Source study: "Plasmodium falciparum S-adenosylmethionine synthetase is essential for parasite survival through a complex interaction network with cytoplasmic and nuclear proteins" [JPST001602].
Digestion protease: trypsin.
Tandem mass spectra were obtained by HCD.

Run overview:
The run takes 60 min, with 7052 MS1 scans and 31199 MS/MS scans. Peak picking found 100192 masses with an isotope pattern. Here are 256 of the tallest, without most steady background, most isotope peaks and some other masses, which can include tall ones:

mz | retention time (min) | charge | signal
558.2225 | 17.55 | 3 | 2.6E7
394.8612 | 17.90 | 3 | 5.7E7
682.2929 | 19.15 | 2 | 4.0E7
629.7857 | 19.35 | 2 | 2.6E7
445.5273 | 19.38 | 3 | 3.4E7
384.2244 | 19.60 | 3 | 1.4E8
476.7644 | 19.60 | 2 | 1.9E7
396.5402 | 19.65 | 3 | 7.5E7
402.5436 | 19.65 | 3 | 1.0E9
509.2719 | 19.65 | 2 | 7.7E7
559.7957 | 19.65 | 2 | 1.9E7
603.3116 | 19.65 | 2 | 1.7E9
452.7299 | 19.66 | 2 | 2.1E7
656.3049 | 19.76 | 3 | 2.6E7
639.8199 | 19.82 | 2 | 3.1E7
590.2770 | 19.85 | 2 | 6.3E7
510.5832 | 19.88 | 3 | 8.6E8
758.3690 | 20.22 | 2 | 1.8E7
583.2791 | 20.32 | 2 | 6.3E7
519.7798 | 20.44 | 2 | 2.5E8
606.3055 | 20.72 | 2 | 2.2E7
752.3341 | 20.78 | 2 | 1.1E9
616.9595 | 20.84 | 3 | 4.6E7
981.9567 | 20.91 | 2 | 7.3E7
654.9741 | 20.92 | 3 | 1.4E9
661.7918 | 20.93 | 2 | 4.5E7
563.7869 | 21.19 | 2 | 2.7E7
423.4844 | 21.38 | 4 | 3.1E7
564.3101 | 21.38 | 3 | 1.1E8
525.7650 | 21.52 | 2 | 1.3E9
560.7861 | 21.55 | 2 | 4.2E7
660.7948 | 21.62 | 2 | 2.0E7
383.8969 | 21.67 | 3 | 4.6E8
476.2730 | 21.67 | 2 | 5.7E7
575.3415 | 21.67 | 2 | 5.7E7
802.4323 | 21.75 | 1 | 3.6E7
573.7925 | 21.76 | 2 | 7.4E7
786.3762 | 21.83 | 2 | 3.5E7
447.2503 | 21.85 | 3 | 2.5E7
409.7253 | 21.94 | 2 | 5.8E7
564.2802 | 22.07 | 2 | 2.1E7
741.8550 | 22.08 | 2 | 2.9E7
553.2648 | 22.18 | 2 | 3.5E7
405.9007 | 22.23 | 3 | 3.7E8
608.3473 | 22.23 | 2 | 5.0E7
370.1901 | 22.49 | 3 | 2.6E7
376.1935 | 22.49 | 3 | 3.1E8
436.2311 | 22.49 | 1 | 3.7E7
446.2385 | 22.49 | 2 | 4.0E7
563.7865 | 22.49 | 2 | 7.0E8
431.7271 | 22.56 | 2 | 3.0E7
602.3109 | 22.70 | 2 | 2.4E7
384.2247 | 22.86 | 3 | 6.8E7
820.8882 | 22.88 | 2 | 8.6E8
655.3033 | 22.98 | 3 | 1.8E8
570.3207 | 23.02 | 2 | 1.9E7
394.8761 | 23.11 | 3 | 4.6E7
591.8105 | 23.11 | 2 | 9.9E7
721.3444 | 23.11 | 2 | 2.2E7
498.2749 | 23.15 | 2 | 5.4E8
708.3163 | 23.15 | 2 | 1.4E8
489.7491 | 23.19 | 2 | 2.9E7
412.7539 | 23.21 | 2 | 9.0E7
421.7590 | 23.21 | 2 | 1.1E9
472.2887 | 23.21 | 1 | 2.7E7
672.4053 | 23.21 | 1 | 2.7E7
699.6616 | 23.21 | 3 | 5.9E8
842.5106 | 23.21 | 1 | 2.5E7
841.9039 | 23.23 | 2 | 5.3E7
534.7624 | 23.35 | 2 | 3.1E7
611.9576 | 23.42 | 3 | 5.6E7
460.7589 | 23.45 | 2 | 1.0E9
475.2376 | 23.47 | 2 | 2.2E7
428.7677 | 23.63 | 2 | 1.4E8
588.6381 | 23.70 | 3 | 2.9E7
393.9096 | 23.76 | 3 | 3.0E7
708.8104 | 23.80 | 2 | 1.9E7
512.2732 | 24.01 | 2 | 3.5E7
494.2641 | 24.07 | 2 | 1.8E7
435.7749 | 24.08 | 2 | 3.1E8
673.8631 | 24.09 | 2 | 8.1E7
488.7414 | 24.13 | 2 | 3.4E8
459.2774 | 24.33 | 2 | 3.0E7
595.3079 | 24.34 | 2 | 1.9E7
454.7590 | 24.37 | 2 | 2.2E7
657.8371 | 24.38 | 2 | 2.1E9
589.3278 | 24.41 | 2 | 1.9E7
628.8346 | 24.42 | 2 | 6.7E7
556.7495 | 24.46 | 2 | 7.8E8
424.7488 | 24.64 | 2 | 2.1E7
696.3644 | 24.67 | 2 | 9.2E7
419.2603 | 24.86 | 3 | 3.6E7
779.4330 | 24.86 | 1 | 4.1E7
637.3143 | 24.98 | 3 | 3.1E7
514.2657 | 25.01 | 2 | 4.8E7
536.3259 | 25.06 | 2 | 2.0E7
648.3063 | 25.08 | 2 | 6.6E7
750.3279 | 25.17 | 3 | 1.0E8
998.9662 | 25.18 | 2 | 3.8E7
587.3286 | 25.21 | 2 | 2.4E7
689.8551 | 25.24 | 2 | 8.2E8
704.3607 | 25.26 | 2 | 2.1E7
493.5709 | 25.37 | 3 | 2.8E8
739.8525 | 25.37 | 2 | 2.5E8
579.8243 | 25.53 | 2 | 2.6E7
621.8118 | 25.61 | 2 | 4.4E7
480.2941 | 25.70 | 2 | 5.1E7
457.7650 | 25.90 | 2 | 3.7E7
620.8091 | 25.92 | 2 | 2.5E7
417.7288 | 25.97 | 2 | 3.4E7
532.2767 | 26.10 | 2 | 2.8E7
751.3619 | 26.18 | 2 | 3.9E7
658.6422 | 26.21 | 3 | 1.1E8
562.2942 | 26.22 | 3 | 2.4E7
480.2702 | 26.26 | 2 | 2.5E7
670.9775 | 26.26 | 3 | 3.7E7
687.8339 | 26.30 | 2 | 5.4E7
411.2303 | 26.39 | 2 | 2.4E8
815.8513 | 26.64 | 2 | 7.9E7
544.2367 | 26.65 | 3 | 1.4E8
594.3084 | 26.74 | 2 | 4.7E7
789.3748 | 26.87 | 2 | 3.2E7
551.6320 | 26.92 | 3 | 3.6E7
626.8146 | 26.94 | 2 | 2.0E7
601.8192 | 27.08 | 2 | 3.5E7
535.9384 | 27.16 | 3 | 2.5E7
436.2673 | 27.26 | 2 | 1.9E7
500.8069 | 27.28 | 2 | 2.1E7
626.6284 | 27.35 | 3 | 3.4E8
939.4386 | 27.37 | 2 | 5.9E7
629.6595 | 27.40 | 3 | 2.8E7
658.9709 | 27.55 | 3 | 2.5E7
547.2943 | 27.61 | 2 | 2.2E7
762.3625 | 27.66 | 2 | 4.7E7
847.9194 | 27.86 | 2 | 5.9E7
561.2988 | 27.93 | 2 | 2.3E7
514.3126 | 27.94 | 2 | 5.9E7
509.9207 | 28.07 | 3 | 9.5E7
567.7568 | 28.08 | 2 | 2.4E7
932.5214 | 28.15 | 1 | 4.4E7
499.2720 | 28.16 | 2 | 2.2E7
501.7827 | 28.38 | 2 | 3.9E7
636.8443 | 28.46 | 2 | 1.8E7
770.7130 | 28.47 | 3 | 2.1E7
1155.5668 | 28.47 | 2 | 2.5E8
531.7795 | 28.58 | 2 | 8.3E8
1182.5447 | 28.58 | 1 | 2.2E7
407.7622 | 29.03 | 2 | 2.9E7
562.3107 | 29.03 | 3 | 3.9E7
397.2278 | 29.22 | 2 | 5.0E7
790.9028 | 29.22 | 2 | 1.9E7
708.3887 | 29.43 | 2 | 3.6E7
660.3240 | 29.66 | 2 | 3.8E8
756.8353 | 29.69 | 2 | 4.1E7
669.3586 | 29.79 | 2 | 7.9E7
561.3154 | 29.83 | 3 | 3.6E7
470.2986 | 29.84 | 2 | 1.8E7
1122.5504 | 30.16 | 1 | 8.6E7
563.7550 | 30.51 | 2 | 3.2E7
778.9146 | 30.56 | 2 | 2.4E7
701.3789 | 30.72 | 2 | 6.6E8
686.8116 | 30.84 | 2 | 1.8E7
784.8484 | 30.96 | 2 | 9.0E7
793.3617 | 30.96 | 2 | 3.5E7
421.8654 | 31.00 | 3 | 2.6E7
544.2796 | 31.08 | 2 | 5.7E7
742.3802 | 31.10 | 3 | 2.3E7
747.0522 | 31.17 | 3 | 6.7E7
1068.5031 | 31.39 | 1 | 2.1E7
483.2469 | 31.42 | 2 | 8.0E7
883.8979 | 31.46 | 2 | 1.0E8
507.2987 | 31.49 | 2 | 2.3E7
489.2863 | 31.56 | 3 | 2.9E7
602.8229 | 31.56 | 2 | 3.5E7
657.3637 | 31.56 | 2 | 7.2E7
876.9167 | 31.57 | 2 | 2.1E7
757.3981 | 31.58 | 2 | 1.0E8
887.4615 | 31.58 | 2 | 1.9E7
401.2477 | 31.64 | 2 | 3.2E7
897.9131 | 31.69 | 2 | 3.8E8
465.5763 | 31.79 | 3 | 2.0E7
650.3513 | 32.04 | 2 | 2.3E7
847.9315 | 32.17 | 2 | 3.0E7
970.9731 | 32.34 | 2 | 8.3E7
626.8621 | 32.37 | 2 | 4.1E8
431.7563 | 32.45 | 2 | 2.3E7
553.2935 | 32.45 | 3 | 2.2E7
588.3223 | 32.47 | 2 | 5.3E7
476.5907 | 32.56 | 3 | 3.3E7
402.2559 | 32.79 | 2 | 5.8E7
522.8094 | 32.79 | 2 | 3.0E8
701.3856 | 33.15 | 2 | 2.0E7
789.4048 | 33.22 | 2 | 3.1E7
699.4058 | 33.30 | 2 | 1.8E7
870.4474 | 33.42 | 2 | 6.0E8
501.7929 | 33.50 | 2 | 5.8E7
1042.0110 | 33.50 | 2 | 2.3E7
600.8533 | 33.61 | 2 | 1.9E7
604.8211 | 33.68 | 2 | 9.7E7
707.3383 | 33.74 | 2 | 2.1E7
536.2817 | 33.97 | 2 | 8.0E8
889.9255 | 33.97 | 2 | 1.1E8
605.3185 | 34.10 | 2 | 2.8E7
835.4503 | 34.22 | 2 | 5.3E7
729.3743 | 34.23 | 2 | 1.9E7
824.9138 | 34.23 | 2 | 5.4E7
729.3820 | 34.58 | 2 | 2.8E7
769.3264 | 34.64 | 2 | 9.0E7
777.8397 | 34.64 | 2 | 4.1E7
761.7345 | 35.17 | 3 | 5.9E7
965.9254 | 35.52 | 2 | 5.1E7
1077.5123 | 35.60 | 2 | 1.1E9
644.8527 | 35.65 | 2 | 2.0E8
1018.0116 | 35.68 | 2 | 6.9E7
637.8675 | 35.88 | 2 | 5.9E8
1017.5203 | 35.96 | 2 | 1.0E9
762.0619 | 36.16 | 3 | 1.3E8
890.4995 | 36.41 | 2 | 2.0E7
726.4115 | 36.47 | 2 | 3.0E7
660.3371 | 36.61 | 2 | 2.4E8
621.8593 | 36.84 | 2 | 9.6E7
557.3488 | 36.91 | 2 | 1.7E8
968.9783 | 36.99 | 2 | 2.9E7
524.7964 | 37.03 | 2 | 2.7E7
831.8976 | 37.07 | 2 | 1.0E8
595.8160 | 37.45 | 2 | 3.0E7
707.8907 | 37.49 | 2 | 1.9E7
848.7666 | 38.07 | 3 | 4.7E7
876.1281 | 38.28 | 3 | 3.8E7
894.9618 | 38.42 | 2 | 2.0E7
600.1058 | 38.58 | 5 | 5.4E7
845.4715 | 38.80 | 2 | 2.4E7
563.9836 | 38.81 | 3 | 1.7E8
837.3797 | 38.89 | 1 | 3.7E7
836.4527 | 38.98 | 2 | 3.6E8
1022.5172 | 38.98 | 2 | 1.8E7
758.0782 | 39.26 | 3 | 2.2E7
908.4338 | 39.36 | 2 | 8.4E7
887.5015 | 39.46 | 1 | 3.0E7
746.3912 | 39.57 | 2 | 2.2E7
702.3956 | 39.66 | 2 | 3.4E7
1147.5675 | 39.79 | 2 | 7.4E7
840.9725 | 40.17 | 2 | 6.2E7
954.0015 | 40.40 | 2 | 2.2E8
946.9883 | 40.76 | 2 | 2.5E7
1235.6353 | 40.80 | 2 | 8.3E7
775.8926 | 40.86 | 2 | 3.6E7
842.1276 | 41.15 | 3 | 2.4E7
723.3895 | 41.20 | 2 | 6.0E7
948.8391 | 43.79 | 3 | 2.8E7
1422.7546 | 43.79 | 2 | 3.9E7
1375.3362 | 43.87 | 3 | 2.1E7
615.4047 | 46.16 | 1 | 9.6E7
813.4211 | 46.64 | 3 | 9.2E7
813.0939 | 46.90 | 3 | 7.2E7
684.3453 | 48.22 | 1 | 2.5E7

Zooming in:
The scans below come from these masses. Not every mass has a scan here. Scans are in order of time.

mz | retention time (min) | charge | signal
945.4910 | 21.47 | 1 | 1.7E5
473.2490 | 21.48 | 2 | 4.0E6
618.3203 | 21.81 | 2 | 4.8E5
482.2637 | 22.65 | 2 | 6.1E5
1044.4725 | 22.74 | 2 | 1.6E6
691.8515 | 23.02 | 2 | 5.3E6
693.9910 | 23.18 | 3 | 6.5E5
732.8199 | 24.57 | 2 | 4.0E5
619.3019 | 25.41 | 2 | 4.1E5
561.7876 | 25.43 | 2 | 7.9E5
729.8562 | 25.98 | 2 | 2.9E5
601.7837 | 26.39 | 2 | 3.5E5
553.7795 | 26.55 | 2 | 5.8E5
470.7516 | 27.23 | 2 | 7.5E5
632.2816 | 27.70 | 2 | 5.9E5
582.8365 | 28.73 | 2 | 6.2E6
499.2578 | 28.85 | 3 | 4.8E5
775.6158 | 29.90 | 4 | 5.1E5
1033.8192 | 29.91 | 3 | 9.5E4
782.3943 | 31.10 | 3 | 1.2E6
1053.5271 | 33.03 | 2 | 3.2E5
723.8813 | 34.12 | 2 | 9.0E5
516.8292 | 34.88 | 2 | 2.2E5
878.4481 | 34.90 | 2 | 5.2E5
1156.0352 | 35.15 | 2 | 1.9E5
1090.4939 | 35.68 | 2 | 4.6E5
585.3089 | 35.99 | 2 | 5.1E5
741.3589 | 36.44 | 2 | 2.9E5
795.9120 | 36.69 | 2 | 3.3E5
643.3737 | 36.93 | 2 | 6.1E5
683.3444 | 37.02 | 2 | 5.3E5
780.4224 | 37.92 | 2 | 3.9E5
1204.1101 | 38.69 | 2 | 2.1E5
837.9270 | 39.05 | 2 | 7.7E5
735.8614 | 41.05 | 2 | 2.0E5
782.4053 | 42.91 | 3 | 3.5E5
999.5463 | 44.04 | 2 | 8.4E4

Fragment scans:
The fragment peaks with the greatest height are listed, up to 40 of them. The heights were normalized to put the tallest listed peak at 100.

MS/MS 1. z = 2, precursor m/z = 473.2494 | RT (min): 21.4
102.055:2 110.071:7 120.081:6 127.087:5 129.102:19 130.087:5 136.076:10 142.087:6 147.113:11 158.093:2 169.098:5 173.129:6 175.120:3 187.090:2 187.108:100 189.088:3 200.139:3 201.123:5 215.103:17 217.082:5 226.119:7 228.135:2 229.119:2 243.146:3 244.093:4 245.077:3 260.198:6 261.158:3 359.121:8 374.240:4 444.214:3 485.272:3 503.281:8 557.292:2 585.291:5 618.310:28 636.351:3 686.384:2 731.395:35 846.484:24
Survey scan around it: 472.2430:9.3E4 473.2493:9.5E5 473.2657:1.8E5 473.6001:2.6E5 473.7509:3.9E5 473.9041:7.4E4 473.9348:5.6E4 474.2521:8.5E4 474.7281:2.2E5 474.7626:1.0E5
Labelled peaks: 147.113 -> y1 | 260.198 -> y2 | 374.240 -> y3 | 503.281 -> y4 | 618.310 -> y5 | 731.395 -> y6 | 215.103 -> b2 | 129.102 -> y1-H2O | 130.087 -> y1-NH3 | 485.272 -> y4-H2O | 187.108 -> a2 | 200.139 -> int(NI-CO) | 201.123 -> int(ID-CO) | 217.082 -> int(DE-CO) | 228.135 -> int(NI) | 229.119 -> int(ID) | 244.093 -> int(EN) | 245.077 -> int(DE) | 359.121 -> int(DEN) | 102.055 -> E immonium
Sequences that fit:
  DVIDENIK	98%

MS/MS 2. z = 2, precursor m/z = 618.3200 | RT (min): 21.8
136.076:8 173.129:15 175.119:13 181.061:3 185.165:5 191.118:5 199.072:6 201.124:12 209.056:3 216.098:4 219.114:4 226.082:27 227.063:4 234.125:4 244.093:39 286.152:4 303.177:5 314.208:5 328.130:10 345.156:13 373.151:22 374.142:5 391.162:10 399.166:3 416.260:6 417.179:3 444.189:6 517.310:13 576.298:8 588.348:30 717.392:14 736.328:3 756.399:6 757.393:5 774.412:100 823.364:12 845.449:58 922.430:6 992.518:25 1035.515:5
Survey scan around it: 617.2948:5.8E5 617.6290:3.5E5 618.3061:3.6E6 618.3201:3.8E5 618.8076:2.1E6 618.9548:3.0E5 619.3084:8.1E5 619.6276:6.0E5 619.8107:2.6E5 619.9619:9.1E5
Labelled peaks: 576.298 -> y6 | 736.328 -> y7 | 823.364 -> y8 | 922.430 -> y9 | 1035.515 -> y10 | 201.124 -> b2 | 314.208 -> b3 | 757.393 -> b7 | 173.129 -> a2
Sequences that fit:
  SILVSC[Carbamidomethyl]PTSSGK	90%
Another precursor seems to contribute: ENFAGEATLQR, 2+, precursor 618.31. Ions: 175.119 -> y1 | 244.093 -> b2 | 303.177 -> y2 | 391.162 -> b3 | 416.260 -> y3 | 517.310 -> y4 | 588.348 -> y5 | 717.392 -> y6 | 774.412 -> y7 | 845.449 -> y8 | 992.518 -> y9

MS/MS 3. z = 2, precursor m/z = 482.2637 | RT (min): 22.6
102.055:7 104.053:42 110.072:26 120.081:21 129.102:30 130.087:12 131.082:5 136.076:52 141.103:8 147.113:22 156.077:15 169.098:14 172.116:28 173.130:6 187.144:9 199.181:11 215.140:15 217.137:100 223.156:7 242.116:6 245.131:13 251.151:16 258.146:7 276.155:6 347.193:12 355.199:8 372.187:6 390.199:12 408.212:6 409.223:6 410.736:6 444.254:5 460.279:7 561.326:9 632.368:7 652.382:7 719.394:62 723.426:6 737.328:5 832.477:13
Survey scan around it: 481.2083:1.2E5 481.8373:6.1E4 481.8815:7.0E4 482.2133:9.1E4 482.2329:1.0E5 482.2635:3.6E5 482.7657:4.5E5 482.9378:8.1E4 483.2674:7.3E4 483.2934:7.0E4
Labelled peaks: 147.113 -> y1 | 276.155 -> y2 | 347.193 -> y3 | 460.279 -> y4 | 561.326 -> y5 | 632.368 -> y6 | 719.394 -> y7 | 832.477 -> y8 | 245.131 -> b2 | 129.102 -> y1-H2O | 130.087 -> y1-NH3 | 258.146 -> y2-H2O | 217.137 -> a2 | 187.144 -> int(TL-CO) | 215.140 -> int(TL) | 102.055 -> E immonium | 104.053 -> M immonium
Sequences that fit:
  MLSATLAEK	99%

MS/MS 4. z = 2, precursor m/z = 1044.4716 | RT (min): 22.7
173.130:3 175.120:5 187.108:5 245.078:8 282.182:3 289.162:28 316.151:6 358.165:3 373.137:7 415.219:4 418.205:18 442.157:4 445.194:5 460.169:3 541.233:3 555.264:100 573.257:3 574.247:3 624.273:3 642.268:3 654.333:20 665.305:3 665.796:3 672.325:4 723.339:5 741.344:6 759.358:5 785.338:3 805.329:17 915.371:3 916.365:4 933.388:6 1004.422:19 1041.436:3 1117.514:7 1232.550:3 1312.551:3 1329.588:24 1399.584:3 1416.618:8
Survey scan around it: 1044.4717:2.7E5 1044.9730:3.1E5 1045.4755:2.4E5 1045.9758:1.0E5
Labelled peaks: 175.120 -> y1 | 289.162 -> y2 | 418.205 -> y3 | 555.264 -> y4 | 654.333 -> y5 | 805.329 -> y6 | 933.388 -> y7 | 1004.422 -> y8 | 1117.514 -> y9 | 1232.550 -> y10 | 1329.588 -> y11 | 665.305 -> y11^2+ | 1416.618 -> y12 | 187.108 -> b2 | 415.219 -> b4 | 672.325 -> b6 | 759.358 -> b7 | 915.371 -> y7-H2O | 916.365 -> y7-NH3 | 1312.551 -> y11-NH3 | 1399.584 -> y12-NH3 | 282.182 -> b3-H2O | 741.344 -> b7-H2O | 245.078 -> int(DE) | 316.151 -> int(SID) | 358.165 -> int(IDE) | 373.137 -> int(DEQ) | 445.194 -> int(SIDE) | 460.169 -> int(DEQS)
Sequences that fit:
  VSIDEQSPDIAQC[Trioxidation]VHENR	90%

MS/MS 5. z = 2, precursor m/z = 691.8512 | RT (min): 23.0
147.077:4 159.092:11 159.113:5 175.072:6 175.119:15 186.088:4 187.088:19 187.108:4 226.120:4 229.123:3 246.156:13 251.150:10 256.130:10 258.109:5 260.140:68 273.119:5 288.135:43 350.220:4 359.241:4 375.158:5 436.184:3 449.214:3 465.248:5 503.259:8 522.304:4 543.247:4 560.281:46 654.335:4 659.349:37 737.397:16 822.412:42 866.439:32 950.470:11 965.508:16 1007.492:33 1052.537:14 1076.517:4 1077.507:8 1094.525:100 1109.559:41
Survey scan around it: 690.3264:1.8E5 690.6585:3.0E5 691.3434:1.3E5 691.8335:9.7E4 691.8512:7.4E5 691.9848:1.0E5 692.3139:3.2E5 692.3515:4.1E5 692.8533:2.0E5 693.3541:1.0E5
Labelled peaks: no ion series assigned
Sequences that fit: no reliable match

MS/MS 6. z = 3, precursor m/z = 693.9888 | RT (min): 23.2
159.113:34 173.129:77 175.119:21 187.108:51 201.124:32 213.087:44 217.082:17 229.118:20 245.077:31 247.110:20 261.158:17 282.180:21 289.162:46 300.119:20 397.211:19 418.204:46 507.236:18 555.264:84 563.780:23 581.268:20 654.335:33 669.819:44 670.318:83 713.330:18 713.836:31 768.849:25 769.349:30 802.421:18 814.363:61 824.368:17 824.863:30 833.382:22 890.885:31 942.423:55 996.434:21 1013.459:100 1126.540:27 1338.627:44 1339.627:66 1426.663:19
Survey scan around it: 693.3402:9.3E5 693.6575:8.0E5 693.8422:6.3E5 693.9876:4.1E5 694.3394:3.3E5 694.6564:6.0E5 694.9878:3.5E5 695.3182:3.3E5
Relative to scan 4, this peptide measures about 7.98 Da lighter. The peaks in common include scan 4's b2, y1, y2, y3, y4 and y5.
Labelled peaks: 175.119 -> y1 | 289.162 -> y2 | 418.204 -> y3 | 555.264 -> y4 | 654.335 -> y5 | 814.363 -> y6 | 942.423 -> y7 | 1013.459 -> y8 | 507.236 -> y8^2+ | 1126.540 -> y9 | 563.780 -> y9^2+ | 1338.627 -> y11 | 669.819 -> y11^2+ | 713.330 -> y12^2+ | 768.849 -> y13^2+ | 890.885 -> y15^2+ | 187.108 -> b2 | 996.434 -> y8-NH3 | 824.368 -> y14-H2O^2+ | 824.863 -> y14-NH3^2+ | 282.180 -> b3-H2O | 397.211 -> b4-H2O | 159.113 -> a2 | 173.129 -> int(SI-CO) | 201.124 -> int(SI) | 213.087 -> int(PD) | 217.082 -> int(DE-CO) | 229.118 -> int(ID) | 245.077 -> int(DE) | 300.119 -> int(SPD) | 713.836 -> y12^2+ isotope | 769.349 -> y13^2+ isotope | 1339.627 -> y11 isotope
Sequences that fit:
  VSIDEQ[Ammonia-loss]SPDIAQC[Carbamidomethyl]VHENR	75%

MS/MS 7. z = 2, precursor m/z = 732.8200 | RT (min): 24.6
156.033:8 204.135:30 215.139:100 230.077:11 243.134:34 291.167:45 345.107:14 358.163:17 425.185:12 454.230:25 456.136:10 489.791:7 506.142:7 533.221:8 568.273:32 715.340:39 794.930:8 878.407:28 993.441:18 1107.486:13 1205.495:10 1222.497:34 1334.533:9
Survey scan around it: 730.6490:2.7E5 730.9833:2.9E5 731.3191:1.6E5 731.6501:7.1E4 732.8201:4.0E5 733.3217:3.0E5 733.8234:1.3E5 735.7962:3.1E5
Labelled peaks: 204.135 -> y2 | 291.167 -> y3 | 454.230 -> y4 | 568.273 -> y5 | 715.340 -> y6 | 878.407 -> y7 | 993.441 -> y8 | 1107.486 -> y9 | 1222.497 -> y10 | 243.134 -> b2 | 358.163 -> b3 | 1334.533 -> y11-NH3 | 215.139 -> a2 | 230.077 -> int(DN) | 345.107 -> int(DND) | 425.185 -> int(YFN)
Sequences that fit:
  LEDNDYFNYSGK	99%

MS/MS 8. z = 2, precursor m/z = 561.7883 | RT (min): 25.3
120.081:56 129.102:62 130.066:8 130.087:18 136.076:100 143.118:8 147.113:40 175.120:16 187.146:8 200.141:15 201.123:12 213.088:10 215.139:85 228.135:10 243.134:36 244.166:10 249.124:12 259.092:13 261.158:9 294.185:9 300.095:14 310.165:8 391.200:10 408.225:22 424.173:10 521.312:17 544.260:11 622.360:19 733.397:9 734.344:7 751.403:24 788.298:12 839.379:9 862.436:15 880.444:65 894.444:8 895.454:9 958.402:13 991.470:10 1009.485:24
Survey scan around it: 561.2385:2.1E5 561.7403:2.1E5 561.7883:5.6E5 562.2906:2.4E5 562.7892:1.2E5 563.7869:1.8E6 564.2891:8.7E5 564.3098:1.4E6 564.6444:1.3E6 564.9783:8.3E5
Labelled peaks: 147.113 -> y1 | 294.185 -> y2 | 408.225 -> y3 | 521.312 -> y4 | 261.158 -> y4^2+ | 622.360 -> y5 | 751.403 -> y6 | 880.444 -> y7 | 1009.485 -> y8 | 243.134 -> b2 | 129.102 -> y1-H2O | 130.087 -> y1-NH3 | 391.200 -> y3-NH3 | 733.397 -> y6-H2O | 862.436 -> y7-H2O | 991.470 -> y8-H2O | 215.139 -> a2 | 200.141 -> int(LN-CO) | 228.135 -> int(LN) | 259.092 -> int(EE) | 120.081 -> F immonium
Sequences that fit:
  LEEETLNFK	99%

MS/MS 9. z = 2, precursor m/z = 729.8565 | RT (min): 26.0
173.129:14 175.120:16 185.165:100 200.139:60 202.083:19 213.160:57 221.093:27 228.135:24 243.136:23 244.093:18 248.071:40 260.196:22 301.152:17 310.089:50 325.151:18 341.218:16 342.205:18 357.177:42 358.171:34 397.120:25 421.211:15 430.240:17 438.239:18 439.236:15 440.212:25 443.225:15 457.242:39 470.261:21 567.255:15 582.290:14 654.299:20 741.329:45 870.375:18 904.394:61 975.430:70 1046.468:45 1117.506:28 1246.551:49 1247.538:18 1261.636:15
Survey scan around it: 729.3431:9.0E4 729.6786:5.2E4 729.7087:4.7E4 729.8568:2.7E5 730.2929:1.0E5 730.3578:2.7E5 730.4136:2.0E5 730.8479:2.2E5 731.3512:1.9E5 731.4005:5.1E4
Labelled peaks: 654.299 -> y6 | 741.329 -> y7 | 904.394 -> y8 | 975.430 -> y9 | 1046.468 -> y10 | 1117.506 -> y11 | 1246.551 -> y12 | 213.160 -> b2 | 342.205 -> b3 | 185.165 -> a2 | 243.136 -> int(LE)
Sequences that fit:
  VLEAAAYSSGMTMK	99%

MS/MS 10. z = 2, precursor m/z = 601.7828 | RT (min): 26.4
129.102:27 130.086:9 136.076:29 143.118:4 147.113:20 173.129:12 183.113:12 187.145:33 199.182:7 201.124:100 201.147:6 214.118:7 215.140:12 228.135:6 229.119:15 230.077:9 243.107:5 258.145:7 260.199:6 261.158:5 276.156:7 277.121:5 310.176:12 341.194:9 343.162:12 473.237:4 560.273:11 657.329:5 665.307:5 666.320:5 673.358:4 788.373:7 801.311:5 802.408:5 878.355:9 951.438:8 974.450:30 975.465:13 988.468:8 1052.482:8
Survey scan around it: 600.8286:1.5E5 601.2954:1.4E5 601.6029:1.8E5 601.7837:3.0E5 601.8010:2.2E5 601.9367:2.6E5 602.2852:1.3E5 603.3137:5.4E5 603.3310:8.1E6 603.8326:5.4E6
Labelled peaks: 147.113 -> y1 | 310.176 -> y2 | 473.237 -> y3 | 560.273 -> y4 | 673.358 -> y5 | 802.408 -> y6 | 974.450 -> y8 | 229.119 -> b2 | 129.102 -> y1-H2O | 130.086 -> y1-NH3 | 201.124 -> a2 | 258.145 -> a3 | 136.076 -> Y immonium
Sequences that fit:
  DIGDEISYYK	99%

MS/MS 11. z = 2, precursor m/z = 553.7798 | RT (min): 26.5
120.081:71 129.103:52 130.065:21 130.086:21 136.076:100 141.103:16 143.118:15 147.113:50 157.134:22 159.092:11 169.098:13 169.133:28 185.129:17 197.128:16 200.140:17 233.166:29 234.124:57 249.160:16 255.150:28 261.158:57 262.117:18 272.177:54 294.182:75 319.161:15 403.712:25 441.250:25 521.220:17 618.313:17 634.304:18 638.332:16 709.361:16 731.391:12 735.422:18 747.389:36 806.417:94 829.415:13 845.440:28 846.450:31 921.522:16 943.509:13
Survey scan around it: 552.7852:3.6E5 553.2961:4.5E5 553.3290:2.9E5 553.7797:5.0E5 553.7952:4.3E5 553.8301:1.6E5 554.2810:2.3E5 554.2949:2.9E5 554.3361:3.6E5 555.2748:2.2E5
Labelled peaks: 147.113 -> y1 | 261.158 -> y2 | 618.313 -> y5 | 731.391 -> y6 | 845.440 -> y7 | 262.117 -> b2 | 129.103 -> y1-H2O | 130.086 -> y1-NH3 | 234.124 -> a2 | 120.081 -> F immonium
Sequences that fit:
  NFNLDEINK	99%

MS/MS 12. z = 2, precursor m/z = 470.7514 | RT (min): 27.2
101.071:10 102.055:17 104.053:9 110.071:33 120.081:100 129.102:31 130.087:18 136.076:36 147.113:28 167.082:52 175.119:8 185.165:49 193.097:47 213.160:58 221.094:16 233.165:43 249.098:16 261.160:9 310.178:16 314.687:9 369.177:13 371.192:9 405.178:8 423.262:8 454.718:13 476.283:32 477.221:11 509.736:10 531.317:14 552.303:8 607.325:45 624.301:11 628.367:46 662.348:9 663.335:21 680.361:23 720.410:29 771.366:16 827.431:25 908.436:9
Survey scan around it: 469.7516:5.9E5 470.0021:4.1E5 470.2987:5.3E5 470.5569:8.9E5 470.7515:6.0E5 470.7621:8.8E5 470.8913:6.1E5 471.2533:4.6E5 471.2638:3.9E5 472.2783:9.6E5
Labelled peaks: 175.119 -> y1 | 476.283 -> y4 | 607.325 -> y5 | 720.410 -> y6 | 221.094 -> b2 | 193.097 -> a2 | 104.053 -> M immonium | 136.076 -> Y immonium
Sequences that fit:
  GYLMSITR	98%

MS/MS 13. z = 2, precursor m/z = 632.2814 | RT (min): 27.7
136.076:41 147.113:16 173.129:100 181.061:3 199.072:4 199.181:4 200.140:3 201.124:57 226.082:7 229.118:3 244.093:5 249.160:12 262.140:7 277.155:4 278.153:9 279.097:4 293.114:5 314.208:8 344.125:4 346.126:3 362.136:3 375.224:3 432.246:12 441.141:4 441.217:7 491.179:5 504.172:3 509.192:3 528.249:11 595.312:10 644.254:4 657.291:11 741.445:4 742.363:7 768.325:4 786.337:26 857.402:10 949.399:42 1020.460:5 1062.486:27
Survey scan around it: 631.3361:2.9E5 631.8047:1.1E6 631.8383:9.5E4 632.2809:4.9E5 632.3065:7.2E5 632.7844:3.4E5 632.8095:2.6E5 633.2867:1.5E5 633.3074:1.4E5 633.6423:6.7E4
Labelled peaks: 147.113 -> y1 | 262.140 -> y2 | 375.224 -> y3 | 432.246 -> y4 | 595.312 -> y5 | 857.402 -> y7 | 1020.460 -> y8 | 244.093 -> b2 | 226.082 -> b2-H2O | 504.172 -> b4-H2O | 136.076 -> Y immonium
Sequences that fit:
  ENYDFYGLDK	99%
Another precursor seems to contribute: SLLYEESYMK, 2+, precursor 631.80. Ions: 201.124 -> b2 | 278.153 -> y2 | 314.208 -> b3 | 441.217 -> y3 | 528.249 -> y4 | 657.291 -> y5 | 786.337 -> y6 | 949.399 -> y7 | 1062.486 -> y8

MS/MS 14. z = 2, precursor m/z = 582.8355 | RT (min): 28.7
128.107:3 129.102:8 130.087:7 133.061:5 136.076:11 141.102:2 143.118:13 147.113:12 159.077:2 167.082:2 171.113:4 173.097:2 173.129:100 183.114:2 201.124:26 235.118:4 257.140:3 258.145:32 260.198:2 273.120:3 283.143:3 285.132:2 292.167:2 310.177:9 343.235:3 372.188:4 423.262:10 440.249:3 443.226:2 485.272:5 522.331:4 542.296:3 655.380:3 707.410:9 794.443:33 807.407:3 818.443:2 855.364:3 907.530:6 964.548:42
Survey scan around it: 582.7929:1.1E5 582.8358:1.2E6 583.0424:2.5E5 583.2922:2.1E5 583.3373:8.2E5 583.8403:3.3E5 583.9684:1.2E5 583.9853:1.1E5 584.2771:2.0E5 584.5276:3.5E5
Labelled peaks: 147.113 -> y1 | 310.177 -> y2 | 423.262 -> y3 | 522.331 -> y4 | 707.410 -> y6 | 794.443 -> y7 | 907.530 -> y8 | 964.548 -> y9 | 201.124 -> b2 | 258.145 -> b3 | 129.102 -> y1-H2O | 130.087 -> y1-NH3 | 292.167 -> y2-H2O | 183.114 -> b2-H2O | 440.249 -> b5-H2O | 173.129 -> a2 | 143.118 -> int(LG-CO) | 171.113 -> int(LG) | 273.120 -> int(SGQ) | 372.188 -> int(SGQV) | 136.076 -> Y immonium
Sequences that fit:
  SLGLSGQVLYK	99%

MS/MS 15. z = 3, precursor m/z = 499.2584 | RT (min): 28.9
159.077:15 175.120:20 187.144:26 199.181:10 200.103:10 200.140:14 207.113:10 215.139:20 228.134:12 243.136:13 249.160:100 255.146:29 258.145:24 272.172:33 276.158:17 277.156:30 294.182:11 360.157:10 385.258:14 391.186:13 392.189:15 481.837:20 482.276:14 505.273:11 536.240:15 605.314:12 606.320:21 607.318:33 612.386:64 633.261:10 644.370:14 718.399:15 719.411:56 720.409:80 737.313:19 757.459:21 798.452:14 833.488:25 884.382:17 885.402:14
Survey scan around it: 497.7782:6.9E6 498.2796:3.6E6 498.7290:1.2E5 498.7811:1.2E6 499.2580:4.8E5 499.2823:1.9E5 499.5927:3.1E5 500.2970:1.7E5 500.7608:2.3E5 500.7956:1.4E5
Labelled peaks: 175.120 -> y1 | 272.172 -> y2 | 385.258 -> y3 | 612.386 -> y5 | 258.145 -> b2 | 536.240 -> b4 | 737.313 -> b6 | 884.382 -> b7 | 255.146 -> y2-NH3 | 482.276 -> y4-NH3 | 633.261 -> b5-NH3 | 360.157 -> b6-H2O^2+
Sequences that fit:
  KEDYNSFINIPR	99%

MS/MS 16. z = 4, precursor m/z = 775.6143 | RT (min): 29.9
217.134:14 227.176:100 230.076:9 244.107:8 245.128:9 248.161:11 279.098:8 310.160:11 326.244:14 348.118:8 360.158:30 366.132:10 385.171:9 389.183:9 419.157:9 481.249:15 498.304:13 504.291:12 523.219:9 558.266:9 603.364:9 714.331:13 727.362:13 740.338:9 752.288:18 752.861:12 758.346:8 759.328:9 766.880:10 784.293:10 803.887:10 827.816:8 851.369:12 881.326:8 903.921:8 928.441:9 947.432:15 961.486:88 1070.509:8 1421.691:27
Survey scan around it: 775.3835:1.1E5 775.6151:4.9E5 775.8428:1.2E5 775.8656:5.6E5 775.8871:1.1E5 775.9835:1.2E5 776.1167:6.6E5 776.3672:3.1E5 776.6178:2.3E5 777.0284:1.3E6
Labelled peaks: 248.161 -> y2 | 498.304 -> y4 | 961.486 -> y8 | 481.249 -> y8^2+ | 752.861 -> y13^2+ | 903.921 -> y16^2+ | 947.432 -> y17^2+ | 227.176 -> b2 | 326.244 -> b3 | 217.134 -> int(PF-CO) | 230.076 -> int(ND) | 245.128 -> int(PF) | 279.098 -> int(DY) | 360.158 -> int(PFD) | 523.219 -> int(PFDY) | 714.331 -> int(PHNDHI) | 752.288 -> int(PFDYND)
Sequences that fit:
  LIVPFDYNDESSNTNDSNIPHNDHITK	90%

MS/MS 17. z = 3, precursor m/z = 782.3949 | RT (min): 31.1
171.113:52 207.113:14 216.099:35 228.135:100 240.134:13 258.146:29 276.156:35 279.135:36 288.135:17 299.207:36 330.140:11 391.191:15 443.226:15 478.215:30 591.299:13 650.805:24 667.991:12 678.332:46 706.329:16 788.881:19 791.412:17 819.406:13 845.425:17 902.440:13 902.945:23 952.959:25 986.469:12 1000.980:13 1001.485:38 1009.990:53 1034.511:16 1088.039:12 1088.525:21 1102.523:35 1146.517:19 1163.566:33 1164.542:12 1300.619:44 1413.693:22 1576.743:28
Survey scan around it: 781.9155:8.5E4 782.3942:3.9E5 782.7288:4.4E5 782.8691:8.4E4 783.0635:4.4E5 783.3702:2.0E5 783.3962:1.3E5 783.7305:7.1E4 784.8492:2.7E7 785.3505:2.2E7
Labelled peaks: 276.156 -> y2 | 478.215 -> y4 | 591.299 -> y5 | 678.332 -> y6 | 791.412 -> y7 | 1034.511 -> y9 | 1163.566 -> y10 | 1300.619 -> y11 | 650.805 -> y11^2+ | 1413.693 -> y12 | 1576.743 -> y13 | 788.881 -> y13^2+ | 845.425 -> y14^2+ | 902.440 -> y15^2+ | 952.959 -> y16^2+ | 1009.990 -> y17^2+ | 1088.039 -> y19^2+ | 171.113 -> b2 | 228.135 -> b3 | 258.146 -> y2-H2O | 1146.517 -> y10-NH3 | 1000.980 -> y17-H2O^2+ | 1001.485 -> y17-NH3^2+ | 216.099 -> int(NT) | 330.140 -> int(NTN) | 443.226 -> int(NTNI) | 902.945 -> y15^2+ isotope
Sequences that fit:
  GLGVNTNIYLHENEISLSDEK	99%

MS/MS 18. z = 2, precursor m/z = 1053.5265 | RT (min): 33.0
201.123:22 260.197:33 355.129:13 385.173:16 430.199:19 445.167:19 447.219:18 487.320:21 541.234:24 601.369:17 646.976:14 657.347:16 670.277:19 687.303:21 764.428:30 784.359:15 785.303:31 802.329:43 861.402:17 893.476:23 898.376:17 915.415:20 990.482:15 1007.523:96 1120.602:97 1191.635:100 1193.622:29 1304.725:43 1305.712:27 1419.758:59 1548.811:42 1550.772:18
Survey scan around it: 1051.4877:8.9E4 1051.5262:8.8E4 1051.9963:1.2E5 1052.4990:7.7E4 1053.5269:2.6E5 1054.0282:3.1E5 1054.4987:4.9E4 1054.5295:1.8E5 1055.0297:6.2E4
Labelled peaks: 260.197 -> y2 | 487.320 -> y4 | 601.369 -> y5 | 764.428 -> y6 | 893.476 -> y7 | 1007.523 -> y8 | 1120.602 -> y9 | 1191.635 -> y10 | 1304.725 -> y11 | 1419.758 -> y12 | 1548.811 -> y13 | 201.123 -> b2 | 430.199 -> b4 | 687.303 -> b6 | 802.329 -> b7 | 915.415 -> b8 | 990.482 -> y8-NH3 | 541.234 -> b5-NH3 | 670.277 -> b6-NH3 | 785.303 -> b7-NH3 | 898.376 -> b8-NH3 | 445.167 -> int(SDNQ)
Sequences that fit:
  LSDNQEDLALNEYNNIIK	99%

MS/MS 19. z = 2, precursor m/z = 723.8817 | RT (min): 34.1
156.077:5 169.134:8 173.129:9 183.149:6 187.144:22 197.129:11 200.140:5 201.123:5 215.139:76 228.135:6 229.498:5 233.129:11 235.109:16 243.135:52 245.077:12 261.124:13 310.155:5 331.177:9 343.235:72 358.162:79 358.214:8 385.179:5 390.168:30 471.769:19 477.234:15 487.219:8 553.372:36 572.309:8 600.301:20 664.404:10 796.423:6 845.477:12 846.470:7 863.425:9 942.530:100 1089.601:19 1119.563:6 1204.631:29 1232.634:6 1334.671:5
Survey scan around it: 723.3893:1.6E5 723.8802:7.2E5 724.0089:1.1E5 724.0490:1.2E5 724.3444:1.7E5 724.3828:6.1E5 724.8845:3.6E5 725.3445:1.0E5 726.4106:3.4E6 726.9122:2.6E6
Labelled peaks: 343.235 -> y3 | 553.372 -> y5 | 845.477 -> y7 | 942.530 -> y8 | 471.769 -> y8^2+ | 1089.601 -> y9 | 1204.631 -> y10 | 243.135 -> b2 | 358.162 -> b3 | 664.404 -> y6-H2O | 487.219 -> b4-H2O | 215.139 -> a2 | 169.134 -> int(PV-CO) | 197.129 -> int(PV) | 233.129 -> int(PY-CO) | 245.077 -> int(ED) | 261.124 -> int(PY) | 390.168 -> int(PYE) | 600.301 -> int(PYEPI)
Sequences that fit:
  LEDFPYEPIPVK	99%

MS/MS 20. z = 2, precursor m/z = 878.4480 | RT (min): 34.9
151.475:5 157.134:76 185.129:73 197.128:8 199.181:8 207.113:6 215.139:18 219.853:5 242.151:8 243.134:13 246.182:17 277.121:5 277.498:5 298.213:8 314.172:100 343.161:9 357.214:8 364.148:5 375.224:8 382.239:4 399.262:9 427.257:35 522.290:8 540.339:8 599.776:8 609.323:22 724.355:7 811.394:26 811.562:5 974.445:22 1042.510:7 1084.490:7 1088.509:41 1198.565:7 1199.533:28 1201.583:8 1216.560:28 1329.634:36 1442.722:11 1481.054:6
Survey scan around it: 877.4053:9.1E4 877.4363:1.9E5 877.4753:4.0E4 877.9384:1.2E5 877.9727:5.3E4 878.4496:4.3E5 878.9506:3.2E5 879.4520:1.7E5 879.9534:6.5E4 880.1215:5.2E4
Labelled peaks: 246.182 -> y2 | 375.224 -> y3 | 522.290 -> y4 | 609.323 -> y5 | 724.355 -> y6 | 811.394 -> y7 | 974.445 -> y8 | 1088.509 -> y9 | 1216.560 -> y10 | 1329.634 -> y11 | 1442.722 -> y12 | 185.129 -> b2 | 314.172 -> b3 | 427.257 -> b4 | 540.339 -> b5 | 357.214 -> y3-H2O | 1199.533 -> y10-NH3 | 599.776 -> y10-H2O^2+ | 157.134 -> a2 | 399.262 -> a4 | 215.139 -> int(IE-CO) | 242.151 -> int(LQ) | 243.134 -> int(IE) | 277.121 -> int(FE)
Sequences that fit:
  AIEILQNYSDSFEVK	99%

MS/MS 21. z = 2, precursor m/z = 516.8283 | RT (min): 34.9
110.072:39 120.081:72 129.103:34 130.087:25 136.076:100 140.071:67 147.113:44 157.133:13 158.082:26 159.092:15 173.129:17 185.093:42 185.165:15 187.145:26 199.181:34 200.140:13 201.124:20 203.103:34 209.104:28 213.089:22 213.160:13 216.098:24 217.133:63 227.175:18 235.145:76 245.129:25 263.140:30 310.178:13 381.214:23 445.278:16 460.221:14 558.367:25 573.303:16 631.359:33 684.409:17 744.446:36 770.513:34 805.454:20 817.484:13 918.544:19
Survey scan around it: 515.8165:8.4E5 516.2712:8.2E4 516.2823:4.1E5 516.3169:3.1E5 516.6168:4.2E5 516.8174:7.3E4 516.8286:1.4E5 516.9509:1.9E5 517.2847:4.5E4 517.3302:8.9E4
Labelled peaks: 147.113 -> y1 | 445.278 -> y4 | 558.367 -> y5 | 770.513 -> y7 | 263.140 -> b2 | 129.103 -> y1-H2O | 130.087 -> y1-NH3 | 245.129 -> b2-H2O | 235.145 -> a2 | 136.076 -> Y immonium
Sequences that fit:
  YVLVLANLK	99%

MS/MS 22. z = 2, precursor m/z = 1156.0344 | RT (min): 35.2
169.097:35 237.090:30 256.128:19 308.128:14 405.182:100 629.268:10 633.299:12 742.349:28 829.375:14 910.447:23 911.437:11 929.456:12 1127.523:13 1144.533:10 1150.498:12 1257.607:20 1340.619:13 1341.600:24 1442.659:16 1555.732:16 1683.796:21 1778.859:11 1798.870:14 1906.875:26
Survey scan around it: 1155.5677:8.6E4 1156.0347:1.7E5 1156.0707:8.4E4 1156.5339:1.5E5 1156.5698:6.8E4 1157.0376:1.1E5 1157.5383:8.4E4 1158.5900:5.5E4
Labelled peaks: 237.090 -> y2 | 308.128 -> y3 | 405.182 -> y4 | 629.268 -> b5 | 742.349 -> b6 | 829.375 -> b7 | 1144.533 -> b10 | 1257.607 -> b11 | 1906.875 -> b17 | 1150.498 -> y11-NH3 | 910.447 -> b8-H2O | 911.437 -> b8-NH3 | 169.097 -> int(PA) | 256.128 -> int(PAS)
Sequences that fit:
  AYHEQLSVSEITNSAFEPASM	90%

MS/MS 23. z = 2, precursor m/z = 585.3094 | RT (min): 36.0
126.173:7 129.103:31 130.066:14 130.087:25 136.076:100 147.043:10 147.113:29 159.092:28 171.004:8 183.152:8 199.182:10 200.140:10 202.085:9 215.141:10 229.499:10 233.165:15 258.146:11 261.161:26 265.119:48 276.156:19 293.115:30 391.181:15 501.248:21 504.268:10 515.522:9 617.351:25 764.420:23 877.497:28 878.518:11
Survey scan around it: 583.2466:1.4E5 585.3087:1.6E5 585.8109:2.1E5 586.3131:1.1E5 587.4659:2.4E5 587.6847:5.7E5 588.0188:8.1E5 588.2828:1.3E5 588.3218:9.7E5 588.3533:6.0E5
Labelled peaks: 147.113 -> y1 | 276.156 -> y2 | 391.181 -> y3 | 504.268 -> y4 | 617.351 -> y5 | 764.420 -> y6 | 877.497 -> y7 | 293.115 -> b2 | 129.103 -> y1-H2O | 130.087 -> y1-NH3 | 258.146 -> y2-H2O | 265.119 -> a2 | 233.165 -> int(LF-CO) | 261.161 -> int(LF) | 136.076 -> Y immonium
Sequences that fit:
  YELFILDEK	99%

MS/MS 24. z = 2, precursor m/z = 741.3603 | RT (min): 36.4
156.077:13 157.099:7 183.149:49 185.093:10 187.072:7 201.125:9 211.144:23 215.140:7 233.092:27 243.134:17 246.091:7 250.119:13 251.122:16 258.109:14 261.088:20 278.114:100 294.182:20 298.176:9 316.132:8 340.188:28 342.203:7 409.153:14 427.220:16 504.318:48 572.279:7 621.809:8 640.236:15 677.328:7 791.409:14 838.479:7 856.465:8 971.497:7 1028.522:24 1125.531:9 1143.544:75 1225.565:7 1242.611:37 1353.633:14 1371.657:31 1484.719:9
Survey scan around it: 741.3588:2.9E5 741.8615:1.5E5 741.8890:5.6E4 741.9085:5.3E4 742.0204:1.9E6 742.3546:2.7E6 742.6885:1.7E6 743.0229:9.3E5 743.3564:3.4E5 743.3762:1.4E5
Labelled peaks: no ion series assigned
Sequences that fit: not identified

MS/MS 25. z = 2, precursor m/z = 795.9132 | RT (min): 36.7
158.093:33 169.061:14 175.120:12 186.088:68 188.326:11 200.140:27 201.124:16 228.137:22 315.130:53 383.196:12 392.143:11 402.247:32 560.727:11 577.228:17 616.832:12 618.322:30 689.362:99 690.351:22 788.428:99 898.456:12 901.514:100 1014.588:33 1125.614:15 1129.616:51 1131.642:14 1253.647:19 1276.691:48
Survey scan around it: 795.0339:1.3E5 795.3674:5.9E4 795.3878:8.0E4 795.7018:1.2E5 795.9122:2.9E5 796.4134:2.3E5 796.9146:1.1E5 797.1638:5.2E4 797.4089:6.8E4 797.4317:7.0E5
Labelled peaks: 175.120 -> y1 | 402.247 -> y4 | 618.322 -> y6 | 689.362 -> y7 | 788.428 -> y8 | 901.514 -> y9 | 1014.588 -> y10 | 1129.616 -> y11 | 1276.691 -> y12 | 186.088 -> b2 | 315.130 -> b3 | 577.228 -> b5 | 169.061 -> b2-NH3 | 158.093 -> a2 | 228.137 -> int(VAG) | 392.143 -> int(EFD)
Sequences that fit:
  NAEFDILVATDVAGR	99%

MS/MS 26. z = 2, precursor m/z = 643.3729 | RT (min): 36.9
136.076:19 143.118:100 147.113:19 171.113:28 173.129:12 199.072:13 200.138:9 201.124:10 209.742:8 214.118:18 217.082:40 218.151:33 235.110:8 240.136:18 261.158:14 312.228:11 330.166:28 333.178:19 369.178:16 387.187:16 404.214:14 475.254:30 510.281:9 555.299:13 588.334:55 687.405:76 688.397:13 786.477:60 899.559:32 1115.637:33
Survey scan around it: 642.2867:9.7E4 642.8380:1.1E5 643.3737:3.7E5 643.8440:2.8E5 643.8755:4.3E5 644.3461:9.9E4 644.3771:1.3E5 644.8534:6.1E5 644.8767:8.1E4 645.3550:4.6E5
Labelled peaks: 147.113 -> y1 | 218.151 -> y2 | 333.178 -> y3 | 404.214 -> y4 | 475.254 -> y5 | 588.334 -> y6 | 687.405 -> y7 | 786.477 -> y8 | 899.559 -> y9 | 1115.637 -> y11 | 171.113 -> b2 | 387.187 -> b4 | 200.138 -> y2-H2O | 201.124 -> y2-NH3 | 240.136 -> b3-H2O | 369.178 -> b4-H2O | 143.118 -> a2 | 199.072 -> int(SE-H2O) | 217.082 -> int(SE) | 312.228 -> int(LVV) | 330.166 -> int(ISE)
Sequences that fit:
  GISELVVLAADAK	99%

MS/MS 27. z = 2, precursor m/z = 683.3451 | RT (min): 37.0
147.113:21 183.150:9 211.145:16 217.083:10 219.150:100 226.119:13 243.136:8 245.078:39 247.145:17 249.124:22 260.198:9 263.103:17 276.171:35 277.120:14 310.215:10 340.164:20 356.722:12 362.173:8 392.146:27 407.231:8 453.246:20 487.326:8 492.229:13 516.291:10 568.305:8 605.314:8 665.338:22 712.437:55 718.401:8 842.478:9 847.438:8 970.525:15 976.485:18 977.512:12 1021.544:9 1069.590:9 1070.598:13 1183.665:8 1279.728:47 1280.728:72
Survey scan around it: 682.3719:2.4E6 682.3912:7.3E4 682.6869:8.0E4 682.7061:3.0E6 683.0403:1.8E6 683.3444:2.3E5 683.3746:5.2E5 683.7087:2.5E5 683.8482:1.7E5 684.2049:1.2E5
Labelled peaks: 147.113 -> y1 | 492.229 -> y4 | 605.314 -> y5 | 718.401 -> y6 | 847.438 -> y7 | 976.485 -> y8 | 277.120 -> b2 | 249.124 -> a2
Sequences that fit:
  EFLEELLTDEK	90%
Another precursor seems to contribute: VFDEFKPLVEEPQNLIK, 3+, precursor 682.37. Ions: 247.145 -> b2 | 260.198 -> y2 | 362.173 -> b3 | 487.326 -> y4 | 712.437 -> y6 | 970.525 -> y8 | 1069.590 -> y9 | 1279.728 -> y11

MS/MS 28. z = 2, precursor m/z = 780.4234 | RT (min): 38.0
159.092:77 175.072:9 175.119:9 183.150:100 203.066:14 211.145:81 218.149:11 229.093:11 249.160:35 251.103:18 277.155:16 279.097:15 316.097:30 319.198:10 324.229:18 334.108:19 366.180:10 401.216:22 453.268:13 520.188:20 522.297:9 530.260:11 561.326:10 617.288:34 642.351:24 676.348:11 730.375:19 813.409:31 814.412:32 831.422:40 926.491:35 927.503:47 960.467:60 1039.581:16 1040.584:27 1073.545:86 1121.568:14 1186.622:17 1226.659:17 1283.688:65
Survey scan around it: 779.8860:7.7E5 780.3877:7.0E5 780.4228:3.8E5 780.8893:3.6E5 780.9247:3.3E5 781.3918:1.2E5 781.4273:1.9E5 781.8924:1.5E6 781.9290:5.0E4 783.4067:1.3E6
Labelled peaks: 175.119 -> y1 | 401.216 -> y3 | 530.260 -> y4 | 617.288 -> y5 | 730.375 -> y6 | 831.422 -> y7 | 960.467 -> y8 | 1073.545 -> y9 | 1283.688 -> y11 | 642.351 -> y11^2+ | 277.155 -> b2 | 813.409 -> y7-H2O | 249.160 -> a2 | 183.150 -> int(LP-CO) | 211.145 -> int(LP) | 324.229 -> int(LPI) | 453.268 -> int(PIIE)
Sequences that fit:
  YLPIIETLSEPER	99%
Another precursor seems to contribute: DSMWILHDLETAK, 2+, precursor 779.89. Ions: 203.066 -> b2 | 218.149 -> y2 | 319.198 -> y3 | 334.108 -> b3 | 520.188 -> b4 | 561.326 -> y5 | 676.348 -> y6 | 926.491 -> y8 | 1039.581 -> y9

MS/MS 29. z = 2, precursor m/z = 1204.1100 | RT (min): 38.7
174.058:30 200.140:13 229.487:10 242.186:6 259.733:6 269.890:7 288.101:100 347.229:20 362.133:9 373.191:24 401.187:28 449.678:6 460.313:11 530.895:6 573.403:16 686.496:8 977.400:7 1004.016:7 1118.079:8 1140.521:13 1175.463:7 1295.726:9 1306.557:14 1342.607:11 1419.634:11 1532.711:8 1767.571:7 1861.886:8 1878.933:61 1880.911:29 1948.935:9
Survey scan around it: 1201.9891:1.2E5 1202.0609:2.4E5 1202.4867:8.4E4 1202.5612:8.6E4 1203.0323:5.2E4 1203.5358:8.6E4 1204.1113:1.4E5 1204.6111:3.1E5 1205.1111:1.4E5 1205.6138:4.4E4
Labelled peaks: 347.229 -> y3 | 460.313 -> y4 | 573.403 -> y5 | 1295.726 -> y11 | 1878.933 -> y16 | 1004.016 -> y17^2+ | 174.058 -> b1 | 288.101 -> b2 | 401.187 -> b3 | 1342.607 -> b11 | 242.186 -> y2-H2O | 1861.886 -> y16-NH3 | 373.191 -> a3
Sequences that fit:
  [Acetyl]-MNIKPNDEQTEYSEILISIK	90%

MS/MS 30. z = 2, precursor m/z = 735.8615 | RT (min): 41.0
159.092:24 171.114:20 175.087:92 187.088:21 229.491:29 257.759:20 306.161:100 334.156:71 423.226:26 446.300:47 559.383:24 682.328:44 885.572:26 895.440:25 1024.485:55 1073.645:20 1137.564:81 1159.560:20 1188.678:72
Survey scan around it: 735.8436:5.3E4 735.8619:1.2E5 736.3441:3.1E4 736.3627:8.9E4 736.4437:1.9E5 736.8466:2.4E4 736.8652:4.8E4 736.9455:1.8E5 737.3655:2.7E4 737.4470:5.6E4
Labelled peaks: 423.226 -> y3 | 682.328 -> y5 | 895.440 -> y7 | 1024.485 -> y8 | 1137.564 -> y9 | 334.156 -> b2 | 306.161 -> a2 | 159.092 -> W immonium
Sequences that fit:
  FWLENVMQFEK	99%

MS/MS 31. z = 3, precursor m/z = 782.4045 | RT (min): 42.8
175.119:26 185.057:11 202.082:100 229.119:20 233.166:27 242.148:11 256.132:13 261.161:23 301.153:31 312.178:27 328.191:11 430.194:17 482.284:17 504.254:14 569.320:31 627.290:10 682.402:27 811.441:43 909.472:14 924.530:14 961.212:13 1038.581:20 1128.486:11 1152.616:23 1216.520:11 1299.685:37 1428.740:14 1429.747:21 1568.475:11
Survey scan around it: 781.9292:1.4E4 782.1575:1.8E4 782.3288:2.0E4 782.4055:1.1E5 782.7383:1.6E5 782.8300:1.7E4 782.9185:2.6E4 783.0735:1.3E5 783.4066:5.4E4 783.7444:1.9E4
Labelled peaks: 175.119 -> y1 | 312.178 -> y2 | 482.284 -> y4 | 569.320 -> y5 | 682.402 -> y6 | 811.441 -> y7 | 924.530 -> y8 | 1038.581 -> y9 | 1152.616 -> y10 | 1299.685 -> y11 | 1428.740 -> y12 | 202.082 -> b2 | 301.153 -> b3 | 430.194 -> b4 | 185.057 -> b2-NH3 | 229.119 -> int(VE) | 233.166 -> int(FL-CO) | 261.161 -> int(FL) | 1429.747 -> y12 isotope
Sequences that fit:
  SNVEVFLQEFNNLEISAVHR	99%

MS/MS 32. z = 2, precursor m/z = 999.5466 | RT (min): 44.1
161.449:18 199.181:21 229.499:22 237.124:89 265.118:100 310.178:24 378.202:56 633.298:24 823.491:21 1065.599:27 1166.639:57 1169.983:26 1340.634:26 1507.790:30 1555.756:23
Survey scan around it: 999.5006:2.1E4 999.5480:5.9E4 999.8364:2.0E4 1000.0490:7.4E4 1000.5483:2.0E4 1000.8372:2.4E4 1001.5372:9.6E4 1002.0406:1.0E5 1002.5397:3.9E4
Labelled peaks: 310.178 -> y2 | 1065.599 -> y9 | 1166.639 -> y10 | 1507.790 -> y13 | 265.118 -> b2 | 378.202 -> b3 | 237.124 -> a2
Sequences that fit:
  TYILNNLTTLALIDEYK	90%

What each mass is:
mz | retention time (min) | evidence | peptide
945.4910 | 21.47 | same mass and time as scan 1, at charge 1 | DVIDENIK
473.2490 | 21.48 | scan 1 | DVIDENIK
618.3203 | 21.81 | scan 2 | SILVSC[Carbamidomethyl]PTSSGK
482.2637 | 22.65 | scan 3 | MLSATLAEK
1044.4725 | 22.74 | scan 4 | VSIDEQSPDIAQC[Trioxidation]VHENR
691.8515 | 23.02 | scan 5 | unassigned
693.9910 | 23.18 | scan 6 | VSIDEQ[Ammonia-loss]SPDIAQC[Carbamidomethyl]VHENR (uncertain)
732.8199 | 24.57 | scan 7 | LEDNDYFNYSGK
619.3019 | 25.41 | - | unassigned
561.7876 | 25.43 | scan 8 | LEEETLNFK
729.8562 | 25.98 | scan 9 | VLEAAAYSSGMTMK
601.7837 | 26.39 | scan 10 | DIGDEISYYK
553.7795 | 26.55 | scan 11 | NFNLDEINK
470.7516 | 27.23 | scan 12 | GYLMSITR
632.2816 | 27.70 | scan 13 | ENYDFYGLDK
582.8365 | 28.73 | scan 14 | SLGLSGQVLYK
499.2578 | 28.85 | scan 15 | KEDYNSFINIPR
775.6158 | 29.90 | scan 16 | LIVPFDYNDESSNTNDSNIPHNDHITK
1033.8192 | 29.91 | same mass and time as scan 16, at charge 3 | LIVPFDYNDESSNTNDSNIPHNDHITK
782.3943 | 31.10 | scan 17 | GLGVNTNIYLHENEISLSDEK
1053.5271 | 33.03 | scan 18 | LSDNQEDLALNEYNNIIK
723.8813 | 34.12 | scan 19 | LEDFPYEPIPVK
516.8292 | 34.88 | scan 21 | YVLVLANLK
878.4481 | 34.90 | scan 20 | AIEILQNYSDSFEVK
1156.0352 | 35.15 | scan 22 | AYHEQLSVSEITNSAFEPASM
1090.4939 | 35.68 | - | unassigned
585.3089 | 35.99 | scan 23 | YELFILDEK
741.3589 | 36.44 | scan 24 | unassigned
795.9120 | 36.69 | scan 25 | NAEFDILVATDVAGR
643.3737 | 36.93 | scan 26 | GISELVVLAADAK
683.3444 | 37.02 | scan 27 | EFLEELLTDEK
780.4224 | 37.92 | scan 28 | YLPIIETLSEPER
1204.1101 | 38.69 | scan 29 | [Acetyl]-MNIKPNDEQTEYSEILISIK
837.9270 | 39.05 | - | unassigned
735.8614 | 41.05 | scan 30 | FWLENVMQFEK
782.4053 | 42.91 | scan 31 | SNVEVFLQEFNNLEISAVHR
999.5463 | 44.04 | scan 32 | TYILNNLTTLALIDEYK